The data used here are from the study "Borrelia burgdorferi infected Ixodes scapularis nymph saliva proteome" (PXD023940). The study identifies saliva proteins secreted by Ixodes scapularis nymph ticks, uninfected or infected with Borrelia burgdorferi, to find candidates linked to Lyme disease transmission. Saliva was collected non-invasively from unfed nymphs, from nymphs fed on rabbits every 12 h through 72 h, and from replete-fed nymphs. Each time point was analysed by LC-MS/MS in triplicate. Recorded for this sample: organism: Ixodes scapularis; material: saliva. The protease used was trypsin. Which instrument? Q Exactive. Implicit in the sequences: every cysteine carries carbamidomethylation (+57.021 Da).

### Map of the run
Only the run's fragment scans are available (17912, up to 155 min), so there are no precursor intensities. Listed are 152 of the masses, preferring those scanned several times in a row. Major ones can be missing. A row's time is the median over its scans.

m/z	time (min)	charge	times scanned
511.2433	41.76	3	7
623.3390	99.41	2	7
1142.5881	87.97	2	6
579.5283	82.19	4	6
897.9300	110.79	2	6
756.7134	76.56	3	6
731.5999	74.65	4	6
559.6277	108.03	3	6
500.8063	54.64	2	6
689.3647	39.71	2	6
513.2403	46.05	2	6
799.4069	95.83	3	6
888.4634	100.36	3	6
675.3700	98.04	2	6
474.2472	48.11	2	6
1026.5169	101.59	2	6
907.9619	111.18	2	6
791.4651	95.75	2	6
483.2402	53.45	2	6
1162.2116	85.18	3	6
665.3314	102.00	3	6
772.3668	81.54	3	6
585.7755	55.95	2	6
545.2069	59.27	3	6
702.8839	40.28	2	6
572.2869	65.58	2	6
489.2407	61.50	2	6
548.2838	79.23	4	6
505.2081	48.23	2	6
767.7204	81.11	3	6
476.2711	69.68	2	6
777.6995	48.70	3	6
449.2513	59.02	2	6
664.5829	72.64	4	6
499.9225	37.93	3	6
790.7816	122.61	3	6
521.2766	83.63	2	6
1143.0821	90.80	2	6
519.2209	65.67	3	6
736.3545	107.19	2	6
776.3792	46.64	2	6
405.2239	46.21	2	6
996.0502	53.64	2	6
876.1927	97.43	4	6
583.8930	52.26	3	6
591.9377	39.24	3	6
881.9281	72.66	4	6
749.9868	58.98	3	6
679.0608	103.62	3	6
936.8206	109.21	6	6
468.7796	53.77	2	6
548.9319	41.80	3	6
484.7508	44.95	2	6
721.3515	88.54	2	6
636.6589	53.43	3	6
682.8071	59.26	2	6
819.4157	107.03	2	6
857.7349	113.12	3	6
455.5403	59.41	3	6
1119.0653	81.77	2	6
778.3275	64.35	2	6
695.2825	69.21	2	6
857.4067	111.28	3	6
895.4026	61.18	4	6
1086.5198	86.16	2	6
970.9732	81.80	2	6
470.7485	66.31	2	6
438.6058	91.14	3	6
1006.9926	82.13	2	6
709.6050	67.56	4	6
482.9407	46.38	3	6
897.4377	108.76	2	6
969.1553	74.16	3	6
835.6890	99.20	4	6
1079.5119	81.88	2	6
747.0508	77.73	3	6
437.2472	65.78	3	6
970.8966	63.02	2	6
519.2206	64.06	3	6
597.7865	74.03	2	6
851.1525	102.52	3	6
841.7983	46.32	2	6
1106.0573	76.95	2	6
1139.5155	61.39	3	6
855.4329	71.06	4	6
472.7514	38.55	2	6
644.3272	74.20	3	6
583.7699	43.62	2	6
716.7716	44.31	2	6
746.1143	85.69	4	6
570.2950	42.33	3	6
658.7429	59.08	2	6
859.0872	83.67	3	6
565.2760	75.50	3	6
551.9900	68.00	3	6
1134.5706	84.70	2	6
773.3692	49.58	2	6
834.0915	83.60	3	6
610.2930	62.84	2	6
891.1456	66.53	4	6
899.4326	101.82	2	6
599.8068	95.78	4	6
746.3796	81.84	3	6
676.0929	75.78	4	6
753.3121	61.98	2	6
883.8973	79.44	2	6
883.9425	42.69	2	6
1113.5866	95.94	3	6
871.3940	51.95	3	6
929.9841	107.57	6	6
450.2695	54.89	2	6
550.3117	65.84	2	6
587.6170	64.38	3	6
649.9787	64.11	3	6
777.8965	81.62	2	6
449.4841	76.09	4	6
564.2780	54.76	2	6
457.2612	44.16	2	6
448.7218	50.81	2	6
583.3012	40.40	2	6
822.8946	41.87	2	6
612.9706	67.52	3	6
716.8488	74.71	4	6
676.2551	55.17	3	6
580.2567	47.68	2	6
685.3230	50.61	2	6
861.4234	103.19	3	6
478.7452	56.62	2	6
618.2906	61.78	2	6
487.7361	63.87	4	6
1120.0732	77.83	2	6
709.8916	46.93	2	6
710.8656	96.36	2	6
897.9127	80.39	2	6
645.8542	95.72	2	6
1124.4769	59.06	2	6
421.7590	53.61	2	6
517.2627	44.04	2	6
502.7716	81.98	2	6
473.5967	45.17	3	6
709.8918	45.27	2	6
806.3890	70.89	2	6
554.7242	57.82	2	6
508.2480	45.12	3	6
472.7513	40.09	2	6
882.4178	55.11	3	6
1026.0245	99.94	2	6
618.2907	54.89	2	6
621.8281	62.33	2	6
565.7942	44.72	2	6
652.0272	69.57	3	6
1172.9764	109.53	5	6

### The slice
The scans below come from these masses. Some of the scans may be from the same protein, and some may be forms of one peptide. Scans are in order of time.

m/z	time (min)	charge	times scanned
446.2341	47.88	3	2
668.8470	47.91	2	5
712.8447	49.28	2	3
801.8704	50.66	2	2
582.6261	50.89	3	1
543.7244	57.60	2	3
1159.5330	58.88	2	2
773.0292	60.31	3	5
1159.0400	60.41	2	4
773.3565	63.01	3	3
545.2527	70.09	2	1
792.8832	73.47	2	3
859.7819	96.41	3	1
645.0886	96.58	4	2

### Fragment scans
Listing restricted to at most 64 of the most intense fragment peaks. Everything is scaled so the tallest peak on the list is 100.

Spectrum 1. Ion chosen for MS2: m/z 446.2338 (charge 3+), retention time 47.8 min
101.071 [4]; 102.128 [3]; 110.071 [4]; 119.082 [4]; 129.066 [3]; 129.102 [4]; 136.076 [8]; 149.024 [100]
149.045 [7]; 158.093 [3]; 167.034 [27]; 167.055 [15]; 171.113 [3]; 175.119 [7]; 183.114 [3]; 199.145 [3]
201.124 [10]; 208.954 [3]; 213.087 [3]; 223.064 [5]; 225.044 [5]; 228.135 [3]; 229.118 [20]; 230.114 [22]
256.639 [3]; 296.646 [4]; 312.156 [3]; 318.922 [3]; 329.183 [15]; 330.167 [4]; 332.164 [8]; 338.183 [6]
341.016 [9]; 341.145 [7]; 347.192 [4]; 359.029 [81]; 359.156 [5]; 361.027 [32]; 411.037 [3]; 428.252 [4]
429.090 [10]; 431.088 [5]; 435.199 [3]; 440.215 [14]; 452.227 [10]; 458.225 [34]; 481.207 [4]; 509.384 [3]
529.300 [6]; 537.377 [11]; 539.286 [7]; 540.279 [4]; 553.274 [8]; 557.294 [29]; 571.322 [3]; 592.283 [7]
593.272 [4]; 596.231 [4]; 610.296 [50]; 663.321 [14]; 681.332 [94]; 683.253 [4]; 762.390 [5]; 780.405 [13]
Candidate peptides:
  VETQVVAGTNYR [high, 99%]
From: Salivary cystatin-L (IscW_ISCW018603, B7PKZ2) (or a close relative)
Annotated peaks:
* 175.119 = y1
* 338.183 = y2
* 452.227 = y3
* 553.274 = y4
* 610.296 = y5
* 681.332 = y6
* 780.405 = y7
* 229.118 = b2
* 330.167 = b3
* 458.225 = b4
* 557.294 = b5
* 158.093 = y1-NH3
* 435.199 = y3-NH3
* 592.283 = y5-H2O
* 593.272 = y5-NH3
* 296.646 = y5-H2O++
* 663.321 = y6-H2O
* 332.164 = y6-H2O++
* 762.390 = y7-H2O
* 312.156 = b3-H2O
* 440.215 = b4-H2O
* 539.286 = b5-H2O
* 201.124 = a2
* 529.300 = a5
* 129.066 = AG internal
* 171.113 = VA internal
* 199.145 = VV internal
* 228.135 = QV internal
* 230.114 = TQ internal
* 329.183 = TQV internal
* 341.145 = ETQ-H2O internal
* 359.156 = ETQ internal
* 428.252 = TQVV internal
* 101.071 = imm(Q)
* 136.076 = imm(Y)

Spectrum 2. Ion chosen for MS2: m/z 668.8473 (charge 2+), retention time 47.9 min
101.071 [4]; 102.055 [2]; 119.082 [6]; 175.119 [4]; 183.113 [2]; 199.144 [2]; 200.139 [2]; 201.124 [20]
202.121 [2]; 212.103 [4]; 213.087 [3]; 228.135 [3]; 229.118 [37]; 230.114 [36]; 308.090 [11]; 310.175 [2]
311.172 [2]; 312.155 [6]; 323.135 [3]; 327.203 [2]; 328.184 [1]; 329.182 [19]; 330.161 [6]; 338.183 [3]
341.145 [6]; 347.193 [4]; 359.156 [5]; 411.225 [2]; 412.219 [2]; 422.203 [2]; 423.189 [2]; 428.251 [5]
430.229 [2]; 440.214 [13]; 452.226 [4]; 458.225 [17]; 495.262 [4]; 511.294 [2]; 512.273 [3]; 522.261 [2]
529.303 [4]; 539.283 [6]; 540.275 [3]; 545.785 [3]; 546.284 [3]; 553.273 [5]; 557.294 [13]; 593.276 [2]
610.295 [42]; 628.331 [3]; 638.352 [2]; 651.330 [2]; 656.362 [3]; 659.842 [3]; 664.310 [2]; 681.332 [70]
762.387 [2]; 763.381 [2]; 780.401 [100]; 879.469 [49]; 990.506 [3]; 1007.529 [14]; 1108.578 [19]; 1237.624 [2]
Same neutral mass as scan 1, at another charge and at about the same time. The peaks in common include that scan's b5, y1, y2, y3, y4, y5, y6 and y7.
Candidate peptides:
  VETQVVAGTNYR [high, 99%]
From: Salivary cystatin-L (IscW_ISCW018603, B7PKZ2) (or a close relative)
Annotated peaks:
* 175.119 = y1
* 338.183 = y2
* 452.226 = y3
* 553.273 = y4
* 610.295 = y5
* 681.332 = y6
* 780.401 = y7
* 879.469 = y8
* 1007.529 = y9
* 1108.578 = y10
* 1237.624 = y11
* 229.118 = b2
* 458.225 = b4
* 557.294 = b5
* 656.362 = b6
* 664.310 = y6-NH3
* 762.387 = y7-H2O
* 763.381 = y7-NH3
* 990.506 = y9-NH3
* 495.262 = y9-H2O++
* 545.785 = y10-H2O++
* 546.284 = y10-NH3++
* 312.155 = b3-H2O
* 440.214 = b4-H2O
* 539.283 = b5-H2O
* 638.352 = b6-H2O
* 201.124 = a2
* 430.229 = a4
* 529.303 = a5
* 659.842 = parent-H2O++
* 199.144 = VV internal
* 200.139 = QV-CO internal
* 202.121 = TQ-CO internal
* 212.103 = TQ-H2O internal
* 228.135 = QV internal
* 230.114 = TQ internal
* 311.172 = TQV-H2O internal
* 327.203 = QVV internal
* 329.182 = TQV internal
* 341.145 = ETQ-H2O internal
* 359.156 = ETQ internal
* 428.251 = TQVV internal
* 101.071 = imm(Q)
* 102.055 = imm(E)

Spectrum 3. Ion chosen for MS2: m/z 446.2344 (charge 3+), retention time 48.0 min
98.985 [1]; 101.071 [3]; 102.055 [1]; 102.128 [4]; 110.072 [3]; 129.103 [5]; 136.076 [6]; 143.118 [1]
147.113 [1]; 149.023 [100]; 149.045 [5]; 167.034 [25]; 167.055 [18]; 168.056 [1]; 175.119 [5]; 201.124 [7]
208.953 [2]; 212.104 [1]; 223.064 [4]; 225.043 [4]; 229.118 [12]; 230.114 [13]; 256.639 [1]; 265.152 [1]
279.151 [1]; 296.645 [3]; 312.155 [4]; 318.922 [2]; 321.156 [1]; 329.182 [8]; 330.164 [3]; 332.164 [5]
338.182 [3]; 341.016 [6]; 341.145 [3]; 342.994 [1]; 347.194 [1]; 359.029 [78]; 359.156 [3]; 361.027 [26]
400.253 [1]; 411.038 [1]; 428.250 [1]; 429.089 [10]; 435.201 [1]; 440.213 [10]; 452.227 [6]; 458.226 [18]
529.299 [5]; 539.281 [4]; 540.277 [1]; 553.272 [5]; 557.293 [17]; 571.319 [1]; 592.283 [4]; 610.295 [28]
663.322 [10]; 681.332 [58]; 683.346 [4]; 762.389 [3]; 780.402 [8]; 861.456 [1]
The same neutral mass as scan 2, in a different charge state and at about the same time. The peaks in common include that scan's b5, y1, y2, y3, y4, y5, y6 and y7.
Candidate peptides:
  VETQVVAGTNYR [high, 99%]
From: Salivary cystatin-L (IscW_ISCW018603, B7PKZ2) (or a close relative)
Annotated peaks:
* 175.119 = y1
* 338.182 = y2
* 452.227 = y3
* 553.272 = y4
* 610.295 = y5
* 681.332 = y6
* 780.402 = y7
* 229.118 = b2
* 330.164 = b3
* 458.226 = b4
* 557.293 = b5
* 321.156 = y2-NH3
* 435.201 = y3-NH3
* 592.283 = y5-H2O
* 296.645 = y5-H2O++
* 663.322 = y6-H2O
* 332.164 = y6-H2O++
* 762.389 = y7-H2O
* 861.456 = y8-H2O
* 312.155 = b3-H2O
* 440.213 = b4-H2O
* 539.281 = b5-H2O
* 201.124 = a2
* 529.299 = a5
* 212.104 = AGT-H2O internal
* 230.114 = AGT internal
* 329.182 = TQV internal
* 341.145 = ETQ-H2O internal
* 359.156 = ETQ internal
* 428.250 = TQVV internal
* 101.071 = imm(Q)
* 102.055 = imm(E)
* 136.076 = imm(Y)

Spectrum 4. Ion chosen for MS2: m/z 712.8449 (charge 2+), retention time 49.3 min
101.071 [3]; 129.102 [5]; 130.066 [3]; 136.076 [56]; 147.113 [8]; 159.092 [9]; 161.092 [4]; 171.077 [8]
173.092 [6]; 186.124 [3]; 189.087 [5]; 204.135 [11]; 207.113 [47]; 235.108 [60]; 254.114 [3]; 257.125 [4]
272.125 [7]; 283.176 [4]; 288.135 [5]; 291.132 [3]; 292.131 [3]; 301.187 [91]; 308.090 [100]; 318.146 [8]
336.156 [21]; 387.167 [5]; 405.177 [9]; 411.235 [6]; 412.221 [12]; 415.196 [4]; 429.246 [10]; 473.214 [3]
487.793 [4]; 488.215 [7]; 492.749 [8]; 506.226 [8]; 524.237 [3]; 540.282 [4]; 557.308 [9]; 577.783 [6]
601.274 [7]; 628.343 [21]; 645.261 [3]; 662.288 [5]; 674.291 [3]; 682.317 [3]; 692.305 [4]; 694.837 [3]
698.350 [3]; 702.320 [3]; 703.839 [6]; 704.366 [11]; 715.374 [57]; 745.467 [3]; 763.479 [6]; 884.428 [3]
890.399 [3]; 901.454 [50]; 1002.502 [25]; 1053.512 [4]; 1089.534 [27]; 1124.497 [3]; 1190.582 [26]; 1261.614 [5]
Candidate peptides:
  YATSTWSAQQPGK [high, 99%]
From: Salivary cystatin-L (IscW_ISCW018603, B7PKZ2) (or a close relative)
Annotated peaks:
* 147.113 = y1
* 204.135 = y2
* 301.187 = y3
* 429.246 = y4
* 557.308 = y5
* 628.343 = y6
* 715.374 = y7
* 901.454 = y8
* 1002.502 = y9
* 1089.534 = y10
* 1190.582 = y11
* 1261.614 = y12
* 235.108 = b2
* 336.156 = b3
* 524.237 = b5
* 1124.497 = b10
* 129.102 = y1-H2O
* 186.124 = y2-H2O
* 283.176 = y3-H2O
* 411.235 = y4-H2O
* 412.221 = y4-NH3
* 540.282 = y5-NH3
* 698.350 = y7-NH3
* 884.428 = y8-NH3
* 492.749 = y9-H2O++
* 318.146 = b3-H2O
* 405.177 = b4-H2O
* 506.226 = b5-H2O
* 692.305 = b6-H2O
* 207.113 = a2
* 703.839 = parent-H2O++
* 161.092 = TS-CO internal
* 171.077 = TS-H2O internal
* 173.092 = AT internal
* 189.087 = TS internal
* 257.125 = QQ internal
* 288.135 = TW internal
* 415.196 = SAQQ internal
* 473.214 = WSAQ internal
* 101.071 = imm(Q)
* 136.076 = imm(Y)
* 159.092 = imm(W)

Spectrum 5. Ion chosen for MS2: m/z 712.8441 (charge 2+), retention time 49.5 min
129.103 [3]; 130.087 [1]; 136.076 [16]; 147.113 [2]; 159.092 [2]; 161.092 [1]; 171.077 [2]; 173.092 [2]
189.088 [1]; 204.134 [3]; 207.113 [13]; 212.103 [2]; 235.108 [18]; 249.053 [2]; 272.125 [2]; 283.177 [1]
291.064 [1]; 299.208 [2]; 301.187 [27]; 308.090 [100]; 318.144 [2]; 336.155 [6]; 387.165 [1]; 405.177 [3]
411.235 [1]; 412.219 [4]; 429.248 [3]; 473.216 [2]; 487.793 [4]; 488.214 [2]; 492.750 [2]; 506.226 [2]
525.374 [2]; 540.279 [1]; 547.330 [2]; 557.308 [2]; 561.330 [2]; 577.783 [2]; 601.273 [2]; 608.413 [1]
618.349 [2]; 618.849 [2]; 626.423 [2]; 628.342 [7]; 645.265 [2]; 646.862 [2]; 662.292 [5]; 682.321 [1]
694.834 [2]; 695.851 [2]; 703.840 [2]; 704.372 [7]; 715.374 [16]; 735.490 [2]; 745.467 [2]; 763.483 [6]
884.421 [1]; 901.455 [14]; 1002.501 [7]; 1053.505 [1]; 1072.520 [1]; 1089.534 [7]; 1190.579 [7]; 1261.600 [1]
The same precursor as scan 4 and at about the same time. The peaks in common include that scan's y4, y5, y6, y7, y8, y9, y10 and y11.
Candidate peptides:
  YATSTWSAQQPGK [high, 99%]
From: Salivary cystatin-L (IscW_ISCW018603, B7PKZ2) (or a close relative)
Annotated peaks:
* 147.113 = y1
* 204.134 = y2
* 301.187 = y3
* 429.248 = y4
* 557.308 = y5
* 628.342 = y6
* 715.374 = y7
* 901.455 = y8
* 1002.501 = y9
* 1089.534 = y10
* 1190.579 = y11
* 235.108 = b2
* 336.155 = b3
* 129.103 = y1-H2O
* 130.087 = y1-NH3
* 283.177 = y3-H2O
* 411.235 = y4-H2O
* 412.219 = y4-NH3
* 540.279 = y5-NH3
* 884.421 = y8-NH3
* 492.750 = y9-H2O++
* 318.144 = b3-H2O
* 405.177 = b4-H2O
* 506.226 = b5-H2O
* 207.113 = a2
* 703.840 = parent-H2O++
* 161.092 = TS-CO internal
* 171.077 = TS-H2O internal
* 173.092 = AT internal
* 189.088 = TS internal
* 473.216 = WSAQ internal
* 136.076 = imm(Y)
* 159.092 = imm(W)

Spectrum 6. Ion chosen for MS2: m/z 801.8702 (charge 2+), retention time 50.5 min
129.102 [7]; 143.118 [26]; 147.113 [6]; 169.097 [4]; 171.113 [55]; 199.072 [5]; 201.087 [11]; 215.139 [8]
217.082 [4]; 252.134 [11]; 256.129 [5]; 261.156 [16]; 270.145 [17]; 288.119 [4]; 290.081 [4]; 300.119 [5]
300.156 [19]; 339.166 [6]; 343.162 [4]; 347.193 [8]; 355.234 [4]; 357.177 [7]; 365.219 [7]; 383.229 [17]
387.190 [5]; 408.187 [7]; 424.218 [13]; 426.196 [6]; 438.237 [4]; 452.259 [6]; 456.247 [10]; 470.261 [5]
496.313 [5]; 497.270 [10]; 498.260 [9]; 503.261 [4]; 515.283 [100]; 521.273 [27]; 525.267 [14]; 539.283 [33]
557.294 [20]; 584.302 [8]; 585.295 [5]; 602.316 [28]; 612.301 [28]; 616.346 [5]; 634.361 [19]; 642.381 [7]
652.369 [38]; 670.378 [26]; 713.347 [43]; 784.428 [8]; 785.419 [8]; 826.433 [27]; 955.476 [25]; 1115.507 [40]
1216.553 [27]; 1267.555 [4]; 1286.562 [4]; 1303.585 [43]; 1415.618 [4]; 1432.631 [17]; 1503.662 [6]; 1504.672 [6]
Candidate peptides:
  VAESTCELTSTYNK [high, 99%]
From: Salivary cystatin-L (IscW_ISCW018603, B7PKZ2) (or a close relative)
Annotated peaks:
* 147.113 = y1
* 261.156 = y2
* 424.218 = y3
* 525.267 = y4
* 612.301 = y5
* 713.347 = y6
* 826.433 = y7
* 955.476 = y8
* 1115.507 = y9
* 1216.553 = y10
* 1303.585 = y11
* 1432.631 = y12
* 1503.662 = y13
* 171.113 = b2
* 300.156 = b3
* 387.190 = b4
* 129.102 = y1-H2O
* 1286.562 = y11-NH3
* 143.118 = a2
* 199.072 = ES-H2O internal
* 201.087 = AE internal
* 215.139 = LT internal
* 217.082 = ES internal
* 288.119 = AES internal
* 290.081 = CE internal
* 1504.672 = y13 isotope

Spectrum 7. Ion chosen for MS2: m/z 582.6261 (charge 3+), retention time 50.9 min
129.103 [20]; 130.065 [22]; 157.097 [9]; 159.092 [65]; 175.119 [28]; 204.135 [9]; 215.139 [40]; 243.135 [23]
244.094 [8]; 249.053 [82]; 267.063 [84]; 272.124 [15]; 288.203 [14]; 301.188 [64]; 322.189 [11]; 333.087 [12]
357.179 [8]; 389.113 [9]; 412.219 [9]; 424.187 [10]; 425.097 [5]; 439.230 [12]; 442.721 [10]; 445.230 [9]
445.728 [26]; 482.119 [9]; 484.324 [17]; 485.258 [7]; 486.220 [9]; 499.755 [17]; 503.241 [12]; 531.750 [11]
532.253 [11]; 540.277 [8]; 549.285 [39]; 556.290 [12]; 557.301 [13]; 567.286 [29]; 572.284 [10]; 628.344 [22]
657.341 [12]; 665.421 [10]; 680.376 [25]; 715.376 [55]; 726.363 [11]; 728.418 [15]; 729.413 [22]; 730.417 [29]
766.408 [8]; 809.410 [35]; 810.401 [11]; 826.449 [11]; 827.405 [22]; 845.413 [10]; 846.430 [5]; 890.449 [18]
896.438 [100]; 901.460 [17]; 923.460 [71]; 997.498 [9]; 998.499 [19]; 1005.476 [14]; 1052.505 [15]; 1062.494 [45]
Compared with scan 4, this peptide measures about 321.18 Da heavier. The peaks in common include scan 4's y2, y3, y5, y6, y7 and y8. Moved by the same mass: scan 4's b2 to 556.290 (b5 here), b3 to 657.341 (b6 here), b5 to 845.413 (b8 here).
Candidate peptides:
  LAHYATSTWSAQQPGK [high, 99%]
From: Salivary cystatin-L (IscW_ISCW018603, B7PKZ2) (or a close relative)
Annotated peaks:
* 204.135 = y2
* 301.188 = y3
* 557.301 = y5
* 628.344 = y6
* 715.376 = y7
* 901.460 = y8
* 322.189 = b3
* 485.258 = b4
* 556.290 = b5
* 657.341 = b6
* 845.413 = b8
* 129.103 = y1-H2O
* 412.219 = y4-NH3
* 540.277 = y5-NH3
* 442.721 = y8-NH3++
* 726.363 = b7-H2O
* 827.405 = b8-H2O
* 159.092 = imm(W)

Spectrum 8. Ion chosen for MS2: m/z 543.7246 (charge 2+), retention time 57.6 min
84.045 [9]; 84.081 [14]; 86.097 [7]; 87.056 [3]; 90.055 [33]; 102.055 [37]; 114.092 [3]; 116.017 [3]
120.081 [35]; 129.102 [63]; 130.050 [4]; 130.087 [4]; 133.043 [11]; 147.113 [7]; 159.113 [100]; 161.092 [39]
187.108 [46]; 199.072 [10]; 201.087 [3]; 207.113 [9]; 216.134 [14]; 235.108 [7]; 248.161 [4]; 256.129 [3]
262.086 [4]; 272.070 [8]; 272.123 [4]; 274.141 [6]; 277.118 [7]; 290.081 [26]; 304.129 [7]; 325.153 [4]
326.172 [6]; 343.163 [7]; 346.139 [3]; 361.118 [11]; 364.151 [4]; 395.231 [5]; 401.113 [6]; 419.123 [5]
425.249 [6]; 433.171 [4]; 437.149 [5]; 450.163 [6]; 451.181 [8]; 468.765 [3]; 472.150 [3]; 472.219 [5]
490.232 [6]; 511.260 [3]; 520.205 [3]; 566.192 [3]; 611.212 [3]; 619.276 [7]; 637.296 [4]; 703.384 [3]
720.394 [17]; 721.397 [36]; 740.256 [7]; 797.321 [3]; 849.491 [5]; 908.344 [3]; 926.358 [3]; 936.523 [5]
Candidate peptides:
  SVSSFECEAA [high, 99%]
From: Salivary cystatin-L (IscW_ISCW018603, B7PKZ2)
Annotated peaks:
* 90.055 = y1
* 161.092 = y2
* 450.163 = y4
* 187.108 = b2
* 274.141 = b3
* 797.321 = b7
* 926.358 = b8
* 272.123 = y3-H2O
* 256.129 = b3-H2O
* 343.163 = b4-H2O
* 490.232 = b5-H2O
* 619.276 = b6-H2O
* 908.344 = b8-H2O
* 159.113 = a2
* 201.087 = EA internal
* 207.113 = SF-CO internal
* 235.108 = SF internal
* 262.086 = EC-CO internal
* 272.070 = EC-H2O internal
* 277.118 = FE internal
* 290.081 = EC internal
* 346.139 = SFE-H2O internal
* 361.118 = CEA internal
* 364.151 = SFE internal
* 401.113 = ECE-H2O internal
* 419.123 = ECE internal
* 437.149 = FEC internal
* 451.181 = SSFE internal
* 566.192 = FECE internal
* 84.045 = imm(E-H2O)
* 102.055 = imm(E)
* 120.081 = imm(F)
* 133.043 = imm(C(cam))

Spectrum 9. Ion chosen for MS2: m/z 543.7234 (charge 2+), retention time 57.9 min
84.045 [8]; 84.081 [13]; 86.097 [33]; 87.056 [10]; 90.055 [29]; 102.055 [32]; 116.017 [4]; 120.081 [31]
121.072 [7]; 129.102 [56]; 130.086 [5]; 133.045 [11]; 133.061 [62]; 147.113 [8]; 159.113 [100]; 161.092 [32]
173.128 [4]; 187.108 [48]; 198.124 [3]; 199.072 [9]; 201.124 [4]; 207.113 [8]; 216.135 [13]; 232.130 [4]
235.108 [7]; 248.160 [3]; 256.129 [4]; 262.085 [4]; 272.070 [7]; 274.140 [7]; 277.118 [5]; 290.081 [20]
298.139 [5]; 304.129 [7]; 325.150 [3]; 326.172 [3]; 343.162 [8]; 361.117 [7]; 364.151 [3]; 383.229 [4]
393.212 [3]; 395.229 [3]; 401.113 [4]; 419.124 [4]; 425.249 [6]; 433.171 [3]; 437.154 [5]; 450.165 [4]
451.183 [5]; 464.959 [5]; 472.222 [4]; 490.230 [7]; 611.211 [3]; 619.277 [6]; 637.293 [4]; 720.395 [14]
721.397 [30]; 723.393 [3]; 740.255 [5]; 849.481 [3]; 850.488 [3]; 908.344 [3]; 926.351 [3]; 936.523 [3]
Same precursor as scan 8 and at about the same time. The peaks in common include that scan's b2, b3, b8, y1, y2 and y4.
Candidate peptides:
  SVSSFECEAA [high, 99%]
From: Salivary cystatin-L (IscW_ISCW018603, B7PKZ2)
Annotated peaks:
* 90.055 = y1
* 161.092 = y2
* 450.165 = y4
* 187.108 = b2
* 274.140 = b3
* 637.293 = b6
* 926.351 = b8
* 256.129 = b3-H2O
* 343.162 = b4-H2O
* 490.230 = b5-H2O
* 619.277 = b6-H2O
* 908.344 = b8-H2O
* 159.113 = a2
* 361.117 = CEA internal
* 364.151 = SFE internal
* 401.113 = ECE-H2O internal
* 419.124 = ECE internal
* 451.183 = SSFE internal
* 84.045 = imm(E-H2O)
* 102.055 = imm(E)
* 120.081 = imm(F)
* 133.045 = imm(C(cam))

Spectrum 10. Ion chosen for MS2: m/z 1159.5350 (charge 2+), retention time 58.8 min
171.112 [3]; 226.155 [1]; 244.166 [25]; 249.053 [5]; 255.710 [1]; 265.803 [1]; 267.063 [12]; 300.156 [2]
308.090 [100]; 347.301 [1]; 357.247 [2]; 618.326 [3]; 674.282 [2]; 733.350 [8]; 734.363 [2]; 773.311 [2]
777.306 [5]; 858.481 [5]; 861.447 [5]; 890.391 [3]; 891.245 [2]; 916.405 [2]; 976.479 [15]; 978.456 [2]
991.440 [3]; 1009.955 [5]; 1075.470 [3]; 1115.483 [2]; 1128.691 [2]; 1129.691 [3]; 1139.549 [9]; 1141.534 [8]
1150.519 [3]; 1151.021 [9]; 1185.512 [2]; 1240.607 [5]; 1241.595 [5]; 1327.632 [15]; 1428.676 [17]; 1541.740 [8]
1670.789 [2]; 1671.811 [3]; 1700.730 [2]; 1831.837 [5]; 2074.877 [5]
Compared with scan 6, the neutral mass is about 715.33 Da heavier. Shared peaks include scan 6's b2 and b3. Shifted by that mass: scan 6's y2 to 976.479 (y8 here), y3 to 1139.549 (y9 here), y4 to 1240.607 (y10 here), y5 to 1327.632 (y11 here), y6 to 1428.676 (y12 here).
Candidate peptides:
  VAESTCELTSTYN(deam)KDTCLPK [high, 99%]
From: Salivary cystatin-L (IscW_ISCW018603, B7PKZ2) (or a close relative)
Annotated peaks:
* 244.166 = y2
* 357.247 = y3
* 618.326 = y5
* 733.350 = y6
* 861.447 = y7
* 976.479 = y8
* 1139.549 = y9
* 1240.607 = y10
* 1327.632 = y11
* 1428.676 = y12
* 1541.740 = y13
* 1670.789 = y14
* 1009.955 = y17++
* 171.112 = b2
* 300.156 = b3
* 777.306 = b7
* 890.391 = b8
* 991.440 = b9
* 1700.730 = b15
* 2074.877 = b18
* 226.155 = y2-H2O
* 1150.519 = parent-H2O++
* 1151.021 = parent-NH3++

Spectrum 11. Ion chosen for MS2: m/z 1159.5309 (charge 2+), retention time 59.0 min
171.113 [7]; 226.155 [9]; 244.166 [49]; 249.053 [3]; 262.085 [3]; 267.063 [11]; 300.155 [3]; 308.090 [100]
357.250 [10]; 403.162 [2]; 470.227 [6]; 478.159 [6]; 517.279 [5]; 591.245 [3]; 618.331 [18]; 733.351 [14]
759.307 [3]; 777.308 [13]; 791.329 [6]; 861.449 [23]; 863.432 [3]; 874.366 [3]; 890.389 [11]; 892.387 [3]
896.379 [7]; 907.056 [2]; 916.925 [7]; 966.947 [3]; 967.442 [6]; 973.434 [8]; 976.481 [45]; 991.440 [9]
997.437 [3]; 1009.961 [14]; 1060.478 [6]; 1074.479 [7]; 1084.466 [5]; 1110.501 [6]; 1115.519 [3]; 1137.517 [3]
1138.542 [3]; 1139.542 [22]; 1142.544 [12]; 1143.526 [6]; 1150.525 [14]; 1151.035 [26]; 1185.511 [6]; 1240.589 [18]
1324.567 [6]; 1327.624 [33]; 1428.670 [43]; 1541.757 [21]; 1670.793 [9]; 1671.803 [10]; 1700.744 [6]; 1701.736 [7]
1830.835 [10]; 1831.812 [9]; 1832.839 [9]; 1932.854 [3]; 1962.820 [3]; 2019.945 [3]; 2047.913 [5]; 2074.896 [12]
Same precursor as scan 10 and at about the same time. The peaks in common include that scan's y8, y9, y10, y11, y12, y13, y14 and y17++.
Candidate peptides:
  VAESTCELTSTYN(deam)KDTCLPK [high, 99%]
From: Salivary cystatin-L (IscW_ISCW018603, B7PKZ2) (or a close relative)
Annotated peaks:
* 244.166 = y2
* 357.250 = y3
* 517.279 = y4
* 618.331 = y5
* 733.351 = y6
* 861.449 = y7
* 976.481 = y8
* 1139.542 = y9
* 1240.589 = y10
* 1327.624 = y11
* 1428.670 = y12
* 1541.757 = y13
* 1670.793 = y14
* 1830.835 = y15
* 1009.961 = y17++
* 1074.479 = y18++
* 171.113 = b2
* 300.155 = b3
* 777.308 = b7
* 890.389 = b8
* 991.440 = b9
* 1700.744 = b15
* 2074.896 = b18
* 226.155 = y2-H2O
* 470.227 = b5-H2O
* 759.307 = b7-H2O
* 973.434 = b9-H2O
* 1324.567 = b12-H2O
* 892.387 = b16-H2O++
* 1150.525 = parent-H2O++
* 262.085 = TC internal
* 403.162 = CEL internal
* 478.159 = ESTC internal
* 1151.035 = parent-H2O++ isotope
* 1671.803 = y14 isotope
* 1701.736 = b15 isotope

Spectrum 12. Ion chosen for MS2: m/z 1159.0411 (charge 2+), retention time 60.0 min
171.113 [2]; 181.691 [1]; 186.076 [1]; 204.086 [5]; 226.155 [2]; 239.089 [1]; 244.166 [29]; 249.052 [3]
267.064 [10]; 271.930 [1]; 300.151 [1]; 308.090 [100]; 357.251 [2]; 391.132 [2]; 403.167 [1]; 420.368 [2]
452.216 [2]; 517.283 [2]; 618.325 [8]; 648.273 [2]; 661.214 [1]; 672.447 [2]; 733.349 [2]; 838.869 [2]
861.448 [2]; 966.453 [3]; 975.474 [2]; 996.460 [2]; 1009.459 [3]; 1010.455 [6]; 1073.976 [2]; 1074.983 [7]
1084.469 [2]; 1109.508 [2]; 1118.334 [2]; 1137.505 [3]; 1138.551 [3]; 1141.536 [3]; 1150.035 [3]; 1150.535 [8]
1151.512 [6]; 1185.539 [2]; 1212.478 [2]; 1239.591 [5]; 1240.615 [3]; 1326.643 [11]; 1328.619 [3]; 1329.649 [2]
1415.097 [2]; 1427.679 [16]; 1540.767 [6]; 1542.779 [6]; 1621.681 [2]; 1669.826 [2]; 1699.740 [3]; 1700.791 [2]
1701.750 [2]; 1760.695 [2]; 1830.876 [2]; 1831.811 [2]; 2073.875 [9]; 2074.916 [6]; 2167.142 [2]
Against scan 11, the neutral mass is about 0.98 Da lighter. The peaks in common include that scan's b2, b3, y2, y3, y4, y5, y6 and y7. Moved by the same mass: that scan's b15 to 1699.740, b18 to 2073.875, y9 to 1138.551, y10 to 1239.591, y11 to 1326.643.
Candidate peptides:
  VAESTCELTSTYNKDTCLPK [high, 99%]
From: Salivary cystatin-L (IscW_ISCW018603, B7PKZ2) (or a close relative)
Annotated peaks:
* 244.166 = y2
* 357.251 = y3
* 517.283 = y4
* 618.325 = y5
* 733.349 = y6
* 861.448 = y7
* 975.474 = y8
* 1138.551 = y9
* 1239.591 = y10
* 1326.643 = y11
* 1427.679 = y12
* 1540.767 = y13
* 1669.826 = y14
* 1009.459 = y17++
* 1073.976 = y18++
* 1109.508 = y19++
* 171.113 = b2
* 300.151 = b3
* 648.273 = b6
* 1699.740 = b15
* 2073.875 = b18
* 226.155 = y2-H2O
* 1150.035 = parent-H2O++
* 1150.535 = parent-NH3++

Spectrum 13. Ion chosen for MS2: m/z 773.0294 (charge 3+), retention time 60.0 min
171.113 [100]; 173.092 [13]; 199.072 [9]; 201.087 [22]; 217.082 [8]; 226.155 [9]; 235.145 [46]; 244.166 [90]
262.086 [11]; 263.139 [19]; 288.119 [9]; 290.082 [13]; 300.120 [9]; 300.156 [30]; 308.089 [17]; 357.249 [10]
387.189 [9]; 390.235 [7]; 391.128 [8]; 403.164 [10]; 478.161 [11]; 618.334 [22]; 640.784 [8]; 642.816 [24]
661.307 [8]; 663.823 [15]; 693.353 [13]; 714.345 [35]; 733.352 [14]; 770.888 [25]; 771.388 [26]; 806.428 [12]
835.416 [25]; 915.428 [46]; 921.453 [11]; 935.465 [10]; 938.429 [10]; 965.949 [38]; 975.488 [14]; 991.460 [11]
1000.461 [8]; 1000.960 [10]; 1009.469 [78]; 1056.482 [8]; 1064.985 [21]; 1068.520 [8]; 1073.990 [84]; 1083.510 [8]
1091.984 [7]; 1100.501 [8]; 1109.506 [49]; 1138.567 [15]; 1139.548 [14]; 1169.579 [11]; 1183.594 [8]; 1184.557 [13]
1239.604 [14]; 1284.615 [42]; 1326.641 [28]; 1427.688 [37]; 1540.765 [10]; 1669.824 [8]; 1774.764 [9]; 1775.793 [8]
Same neutral mass as scan 12, in a different charge state and at about the same time. Shared peaks include scan 12's y10, y11, y12, y13, y14, y17++, y18++ and y19++.
Candidate peptides:
  VAESTCELTSTYNKDTCLPK [high, 99%]
From: Salivary cystatin-L (IscW_ISCW018603, B7PKZ2) (or a close relative)
Annotated peaks:
* 244.166 = y2
* 357.249 = y3
* 618.334 = y5
* 733.352 = y6
* 975.488 = y8
* 1138.567 = y9
* 1239.604 = y10
* 1326.641 = y11
* 663.823 = y11++
* 1427.688 = y12
* 714.345 = y12++
* 1540.765 = y13
* 770.888 = y13++
* 1669.824 = y14
* 835.416 = y14++
* 915.428 = y15++
* 965.949 = y16++
* 1009.469 = y17++
* 1073.990 = y18++
* 1109.506 = y19++
* 171.113 = b2
* 300.156 = b3
* 387.189 = b4
* 226.155 = y2-H2O
* 1000.461 = y17-H2O++
* 1000.960 = y17-NH3++
* 1064.985 = y18-H2O++
* 1100.501 = y19-H2O++
* 173.092 = AE-CO internal
* 199.072 = ES-H2O internal
* 201.087 = AE internal
* 217.082 = ES internal
* 262.086 = TC internal
* 288.119 = AES internal
* 290.082 = CE internal
* 391.128 = TCE internal
* 403.164 = CEL internal
* 478.161 = ESTC internal
* 771.388 = y13++ isotope

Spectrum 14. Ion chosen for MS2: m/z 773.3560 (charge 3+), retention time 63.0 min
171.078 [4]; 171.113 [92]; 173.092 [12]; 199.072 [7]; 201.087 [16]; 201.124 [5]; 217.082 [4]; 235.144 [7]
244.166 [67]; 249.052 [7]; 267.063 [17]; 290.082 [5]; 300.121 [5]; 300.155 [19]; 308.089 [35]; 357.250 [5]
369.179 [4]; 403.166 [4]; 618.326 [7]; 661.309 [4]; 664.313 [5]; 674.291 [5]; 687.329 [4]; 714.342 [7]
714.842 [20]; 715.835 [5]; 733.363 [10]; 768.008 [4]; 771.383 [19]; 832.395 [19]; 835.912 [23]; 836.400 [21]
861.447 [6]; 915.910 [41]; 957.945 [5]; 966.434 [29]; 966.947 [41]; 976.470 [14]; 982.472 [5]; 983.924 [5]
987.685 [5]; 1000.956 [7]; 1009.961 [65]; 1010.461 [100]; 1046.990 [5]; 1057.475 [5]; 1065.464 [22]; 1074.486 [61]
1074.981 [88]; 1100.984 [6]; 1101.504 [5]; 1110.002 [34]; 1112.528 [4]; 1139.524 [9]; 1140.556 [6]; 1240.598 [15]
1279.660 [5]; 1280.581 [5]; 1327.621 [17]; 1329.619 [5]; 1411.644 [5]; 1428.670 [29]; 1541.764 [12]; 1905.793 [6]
The same neutral mass as scan 11, in a different charge state, but 4 min later. Shared peaks include that scan's y8, y9, y10, y11, y12, y13, y17++ and y18++.
Candidate peptides:
  VAESTCELTSTYN(deam)KDTCLPK [high, 99%]
From: Salivary cystatin-L (IscW_ISCW018603, B7PKZ2) (or a close relative)
Annotated peaks:
* 244.166 = y2
* 357.250 = y3
* 618.326 = y5
* 733.363 = y6
* 861.447 = y7
* 976.470 = y8
* 1139.524 = y9
* 1240.598 = y10
* 1327.621 = y11
* 664.313 = y11++
* 1428.670 = y12
* 714.842 = y12++
* 1541.764 = y13
* 771.383 = y13++
* 835.912 = y14++
* 915.910 = y15++
* 966.434 = y16++
* 1009.961 = y17++
* 1074.486 = y18++
* 1110.002 = y19++
* 171.113 = b2
* 300.155 = b3
* 1411.644 = y12-NH3
* 957.945 = y16-NH3++
* 1000.956 = y17-H2O++
* 1065.464 = y18-H2O++
* 1100.984 = y19-H2O++
* 1101.504 = y19-NH3++
* 369.179 = b4-H2O
* 173.092 = AE-CO internal
* 199.072 = ES-H2O internal
* 201.087 = AE internal
* 217.082 = ES internal
* 290.082 = CE internal
* 403.166 = CEL internal
* 1010.461 = y17++ isotope
* 1074.981 = y18++ isotope

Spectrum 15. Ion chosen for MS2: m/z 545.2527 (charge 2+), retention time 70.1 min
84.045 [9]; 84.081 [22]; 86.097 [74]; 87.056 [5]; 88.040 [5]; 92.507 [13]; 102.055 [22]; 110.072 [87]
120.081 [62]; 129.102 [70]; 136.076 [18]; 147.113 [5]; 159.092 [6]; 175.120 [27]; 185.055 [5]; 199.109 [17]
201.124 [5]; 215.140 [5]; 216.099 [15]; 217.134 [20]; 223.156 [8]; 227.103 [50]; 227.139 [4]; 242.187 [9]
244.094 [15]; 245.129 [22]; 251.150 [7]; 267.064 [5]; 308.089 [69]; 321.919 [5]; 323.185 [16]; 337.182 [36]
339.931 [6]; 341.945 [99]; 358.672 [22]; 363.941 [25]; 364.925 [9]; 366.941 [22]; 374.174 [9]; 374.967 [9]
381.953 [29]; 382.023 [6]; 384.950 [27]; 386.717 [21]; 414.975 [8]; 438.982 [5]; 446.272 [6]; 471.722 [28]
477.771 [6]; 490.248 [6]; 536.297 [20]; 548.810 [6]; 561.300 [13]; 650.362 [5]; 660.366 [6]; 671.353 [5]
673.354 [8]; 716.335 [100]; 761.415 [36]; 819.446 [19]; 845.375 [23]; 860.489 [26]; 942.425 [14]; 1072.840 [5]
Candidate peptides: no confident match

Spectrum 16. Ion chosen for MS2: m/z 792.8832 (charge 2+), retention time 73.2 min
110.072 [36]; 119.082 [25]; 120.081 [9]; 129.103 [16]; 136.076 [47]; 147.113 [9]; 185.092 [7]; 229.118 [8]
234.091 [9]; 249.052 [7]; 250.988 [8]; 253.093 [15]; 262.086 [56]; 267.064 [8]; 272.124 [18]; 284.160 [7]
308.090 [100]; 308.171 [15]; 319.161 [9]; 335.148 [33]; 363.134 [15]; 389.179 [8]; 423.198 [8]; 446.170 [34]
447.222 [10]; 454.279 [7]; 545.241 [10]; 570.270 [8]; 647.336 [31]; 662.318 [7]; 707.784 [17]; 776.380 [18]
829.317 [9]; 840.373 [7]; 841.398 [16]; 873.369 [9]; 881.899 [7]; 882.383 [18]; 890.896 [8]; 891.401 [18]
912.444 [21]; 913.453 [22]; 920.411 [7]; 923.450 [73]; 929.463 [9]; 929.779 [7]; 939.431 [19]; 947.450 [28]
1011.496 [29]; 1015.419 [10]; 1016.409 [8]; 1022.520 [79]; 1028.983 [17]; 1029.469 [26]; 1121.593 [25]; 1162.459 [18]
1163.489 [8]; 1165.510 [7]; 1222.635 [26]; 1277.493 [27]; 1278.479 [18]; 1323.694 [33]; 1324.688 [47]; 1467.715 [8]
Candidate peptides:
  TCTTVVFESLQGDK [high, 99%]
From: Salivary cystatin-L (IscW_ISCW018603, B7PKZ2)
Annotated peaks:
* 147.113 = y1
* 319.161 = y3
* 447.222 = y4
* 647.336 = y6
* 776.380 = y7
* 923.450 = y8
* 1022.520 = y9
* 1121.593 = y10
* 1222.635 = y11
* 1323.694 = y12
* 262.086 = b2
* 363.134 = b3
* 662.318 = b6
* 129.103 = y1-H2O
* 446.170 = b4-H2O
* 545.241 = b5-H2O
* 920.411 = b8-H2O
* 234.091 = a2
* 120.081 = imm(F)
* 1324.688 = y12 isotope
Apparently also in the isolation window: GLHDFWYESDCR, 2+, precursor 792.83. Ions: b3 308.171, y2 335.148, b4 423.198, b5 570.270, y6 829.317, y8 1162.459, y9 1277.493

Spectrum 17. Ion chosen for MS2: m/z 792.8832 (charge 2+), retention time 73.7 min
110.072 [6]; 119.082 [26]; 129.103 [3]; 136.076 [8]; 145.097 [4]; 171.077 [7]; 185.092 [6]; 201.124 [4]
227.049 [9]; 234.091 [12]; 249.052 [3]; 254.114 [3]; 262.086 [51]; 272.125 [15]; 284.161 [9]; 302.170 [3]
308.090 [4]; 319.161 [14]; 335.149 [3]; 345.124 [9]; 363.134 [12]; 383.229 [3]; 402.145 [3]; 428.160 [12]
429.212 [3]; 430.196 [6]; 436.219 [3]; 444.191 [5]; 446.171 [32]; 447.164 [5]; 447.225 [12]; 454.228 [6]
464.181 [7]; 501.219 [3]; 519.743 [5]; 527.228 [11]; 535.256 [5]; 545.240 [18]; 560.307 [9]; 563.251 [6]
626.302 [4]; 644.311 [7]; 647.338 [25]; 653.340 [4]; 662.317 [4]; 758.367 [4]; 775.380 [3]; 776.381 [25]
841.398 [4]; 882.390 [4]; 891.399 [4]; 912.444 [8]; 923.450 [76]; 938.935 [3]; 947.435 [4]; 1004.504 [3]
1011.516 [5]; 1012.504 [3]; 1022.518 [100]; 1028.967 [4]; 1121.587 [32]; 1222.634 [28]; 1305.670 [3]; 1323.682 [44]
Same precursor as scan 16. The peaks in common include scan 16's y4, y6, y7, y8, y9, y10, y11 and y12.
Candidate peptides:
  TCTTVVFESLQGDK [high, 99%]
From: Salivary cystatin-L (IscW_ISCW018603, B7PKZ2)
Annotated peaks:
* 319.161 = y3
* 447.225 = y4
* 560.307 = y5
* 647.338 = y6
* 776.381 = y7
* 923.450 = y8
* 1022.518 = y9
* 1121.587 = y10
* 1222.634 = y11
* 1323.682 = y12
* 262.086 = b2
* 363.134 = b3
* 464.181 = b4
* 563.251 = b5
* 662.317 = b6
* 129.103 = y1-H2O
* 429.212 = y4-H2O
* 430.196 = y4-NH3
* 758.367 = y7-H2O
* 1004.504 = y9-H2O
* 1305.670 = y12-H2O
* 653.340 = y12-H2O++
* 345.124 = b3-H2O
* 446.171 = b4-H2O
* 545.240 = b5-H2O
* 644.311 = b6-H2O
* 234.091 = a2
* 535.256 = a5
* 201.124 = TV internal
* 284.161 = TTV-H2O internal
* 302.170 = TTV internal

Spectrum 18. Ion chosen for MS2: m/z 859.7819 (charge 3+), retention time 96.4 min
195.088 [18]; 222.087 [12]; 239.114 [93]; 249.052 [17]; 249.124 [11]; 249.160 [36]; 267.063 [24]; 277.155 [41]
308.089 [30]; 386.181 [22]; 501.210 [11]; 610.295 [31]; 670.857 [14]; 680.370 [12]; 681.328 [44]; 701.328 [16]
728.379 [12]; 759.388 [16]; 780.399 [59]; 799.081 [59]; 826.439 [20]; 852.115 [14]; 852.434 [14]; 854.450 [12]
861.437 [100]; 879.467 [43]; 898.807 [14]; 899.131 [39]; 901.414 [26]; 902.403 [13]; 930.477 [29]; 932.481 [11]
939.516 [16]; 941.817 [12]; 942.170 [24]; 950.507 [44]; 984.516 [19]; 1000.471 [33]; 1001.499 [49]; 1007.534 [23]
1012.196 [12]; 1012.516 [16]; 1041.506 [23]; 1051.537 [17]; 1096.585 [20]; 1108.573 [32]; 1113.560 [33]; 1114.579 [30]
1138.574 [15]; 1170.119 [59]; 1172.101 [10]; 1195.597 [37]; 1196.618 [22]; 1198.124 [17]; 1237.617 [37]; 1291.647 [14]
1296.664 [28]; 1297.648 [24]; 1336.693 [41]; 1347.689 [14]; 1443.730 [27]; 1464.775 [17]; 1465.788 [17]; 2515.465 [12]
Compared with scan 3, this peptide measures about 1240.64 Da heavier. Shared peaks include scan 3's y5, y6 and y7.
Candidate peptides:
  THFDTVAEVLKVETQVVAGTNYR [high, 99%]
From: Salivary cystatin-L (IscW_ISCW018603, B7PKZ2)
Annotated peaks:
* 610.295 = y5
* 681.328 = y6
* 780.399 = y7
* 879.467 = y8
* 1007.534 = y9
* 1108.573 = y10
* 1237.617 = y11
* 1336.693 = y12
* 1464.775 = y13
* 1096.585 = y20++
* 1170.119 = y21++
* 239.114 = b2
* 386.181 = b3
* 501.210 = b4
* 701.328 = b6
* 901.414 = b8
* 1000.471 = b9
* 1113.560 = b10
* 670.857 = b12++
* 984.516 = b18++
* 1465.788 = y13 isotope

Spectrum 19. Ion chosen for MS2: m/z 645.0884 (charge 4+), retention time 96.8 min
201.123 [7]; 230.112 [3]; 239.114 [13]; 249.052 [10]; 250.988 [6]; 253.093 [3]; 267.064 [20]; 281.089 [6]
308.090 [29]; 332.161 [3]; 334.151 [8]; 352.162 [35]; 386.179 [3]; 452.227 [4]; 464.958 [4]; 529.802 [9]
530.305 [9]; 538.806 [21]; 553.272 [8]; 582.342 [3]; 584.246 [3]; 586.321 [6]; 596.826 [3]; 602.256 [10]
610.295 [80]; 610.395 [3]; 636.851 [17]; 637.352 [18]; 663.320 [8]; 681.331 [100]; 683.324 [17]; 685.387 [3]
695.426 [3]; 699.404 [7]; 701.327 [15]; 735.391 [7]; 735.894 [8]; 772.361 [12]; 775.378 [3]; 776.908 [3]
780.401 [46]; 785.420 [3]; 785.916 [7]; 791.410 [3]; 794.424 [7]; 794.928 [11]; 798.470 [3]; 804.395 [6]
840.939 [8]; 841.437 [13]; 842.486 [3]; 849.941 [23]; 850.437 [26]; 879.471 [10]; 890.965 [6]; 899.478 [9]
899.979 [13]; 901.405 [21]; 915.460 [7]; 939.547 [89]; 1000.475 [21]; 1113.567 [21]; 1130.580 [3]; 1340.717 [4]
Same neutral mass as scan 18, in a different charge state and at about the same time. Shared peaks include scan 18's b6, b8, b9, b10, y5, y6, y7 and y8.
Candidate peptides:
  THFDTVAEVLKVETQVVAGTNYR [high, 99%]
From: Salivary cystatin-L (IscW_ISCW018603, B7PKZ2)
Annotated peaks:
* 452.227 = y3
* 553.272 = y4
* 610.295 = y5
* 681.331 = y6
* 780.401 = y7
* 879.471 = y8
* 239.114 = b2
* 386.179 = b3
* 602.256 = b5
* 701.327 = b6
* 772.361 = b7
* 901.405 = b8
* 1000.475 = b9
* 1113.567 = b10
* 1340.717 = b12
* 735.391 = b13++
* 785.916 = b14++
* 849.941 = b15++
* 899.478 = b16++
* 663.320 = y6-H2O
* 332.161 = y6-H2O++
* 584.246 = b5-H2O
* 683.324 = b6-H2O
* 776.908 = b14-H2O++
* 840.939 = b15-H2O++
* 841.437 = b15-NH3++
* 890.965 = b16-NH3++
* 201.123 = TV internal
* 230.112 = TQ internal
* 735.894 = b13++ isotope
* 850.437 = b15++ isotope
* 899.979 = b16++ isotope
Apparently also in the isolation window: VDHPFLFFIR, 2+, precursor 645.85. Ions: b3 352.162, y4 582.342, y5 695.426, y7 939.547

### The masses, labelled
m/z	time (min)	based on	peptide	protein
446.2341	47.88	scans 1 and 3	VETQVVAGTNYR	IscW_ISCW018603 (or a close relative)
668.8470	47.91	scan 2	VETQVVAGTNYR	IscW_ISCW018603 (or a close relative)
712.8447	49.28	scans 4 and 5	YATSTWSAQQPGK	IscW_ISCW018603 (or a close relative)
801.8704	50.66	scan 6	VAESTCELTSTYNK	IscW_ISCW018603 (or a close relative)
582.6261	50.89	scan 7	LAHYATSTWSAQQPGK	IscW_ISCW018603 (or a close relative)
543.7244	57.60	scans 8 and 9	SVSSFECEAA	IscW_ISCW018603
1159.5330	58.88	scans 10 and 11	VAESTCELTSTYN(deam)KDTCLPK	IscW_ISCW018603 (or a close relative)
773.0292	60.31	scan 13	VAESTCELTSTYNKDTCLPK	IscW_ISCW018603 (or a close relative)
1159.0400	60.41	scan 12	VAESTCELTSTYNKDTCLPK	IscW_ISCW018603 (or a close relative)
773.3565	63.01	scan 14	VAESTCELTSTYN(deam)KDTCLPK	IscW_ISCW018603 (or a close relative)
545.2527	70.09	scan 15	unassigned	-
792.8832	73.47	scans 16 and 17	TCTTVVFESLQGDK	IscW_ISCW018603
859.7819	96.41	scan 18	THFDTVAEVLKVETQVVAGTNYR	IscW_ISCW018603
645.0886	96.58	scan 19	THFDTVAEVLKVETQVVAGTNYR	IscW_ISCW018603

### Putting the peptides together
- Scans 1, 2, 3, 4, 5, 6, 7, 8, 9, 10, 11, 12, 13, 14, 16, 17, 18 and 19: 8 peptides of Salivary cystatin-L (IscW_ISCW018603, B7PKZ2). These scans cover residues 41-79, 84-103 and 110-133 of its 133 residues. 5 of the peptides could also come from a close relative.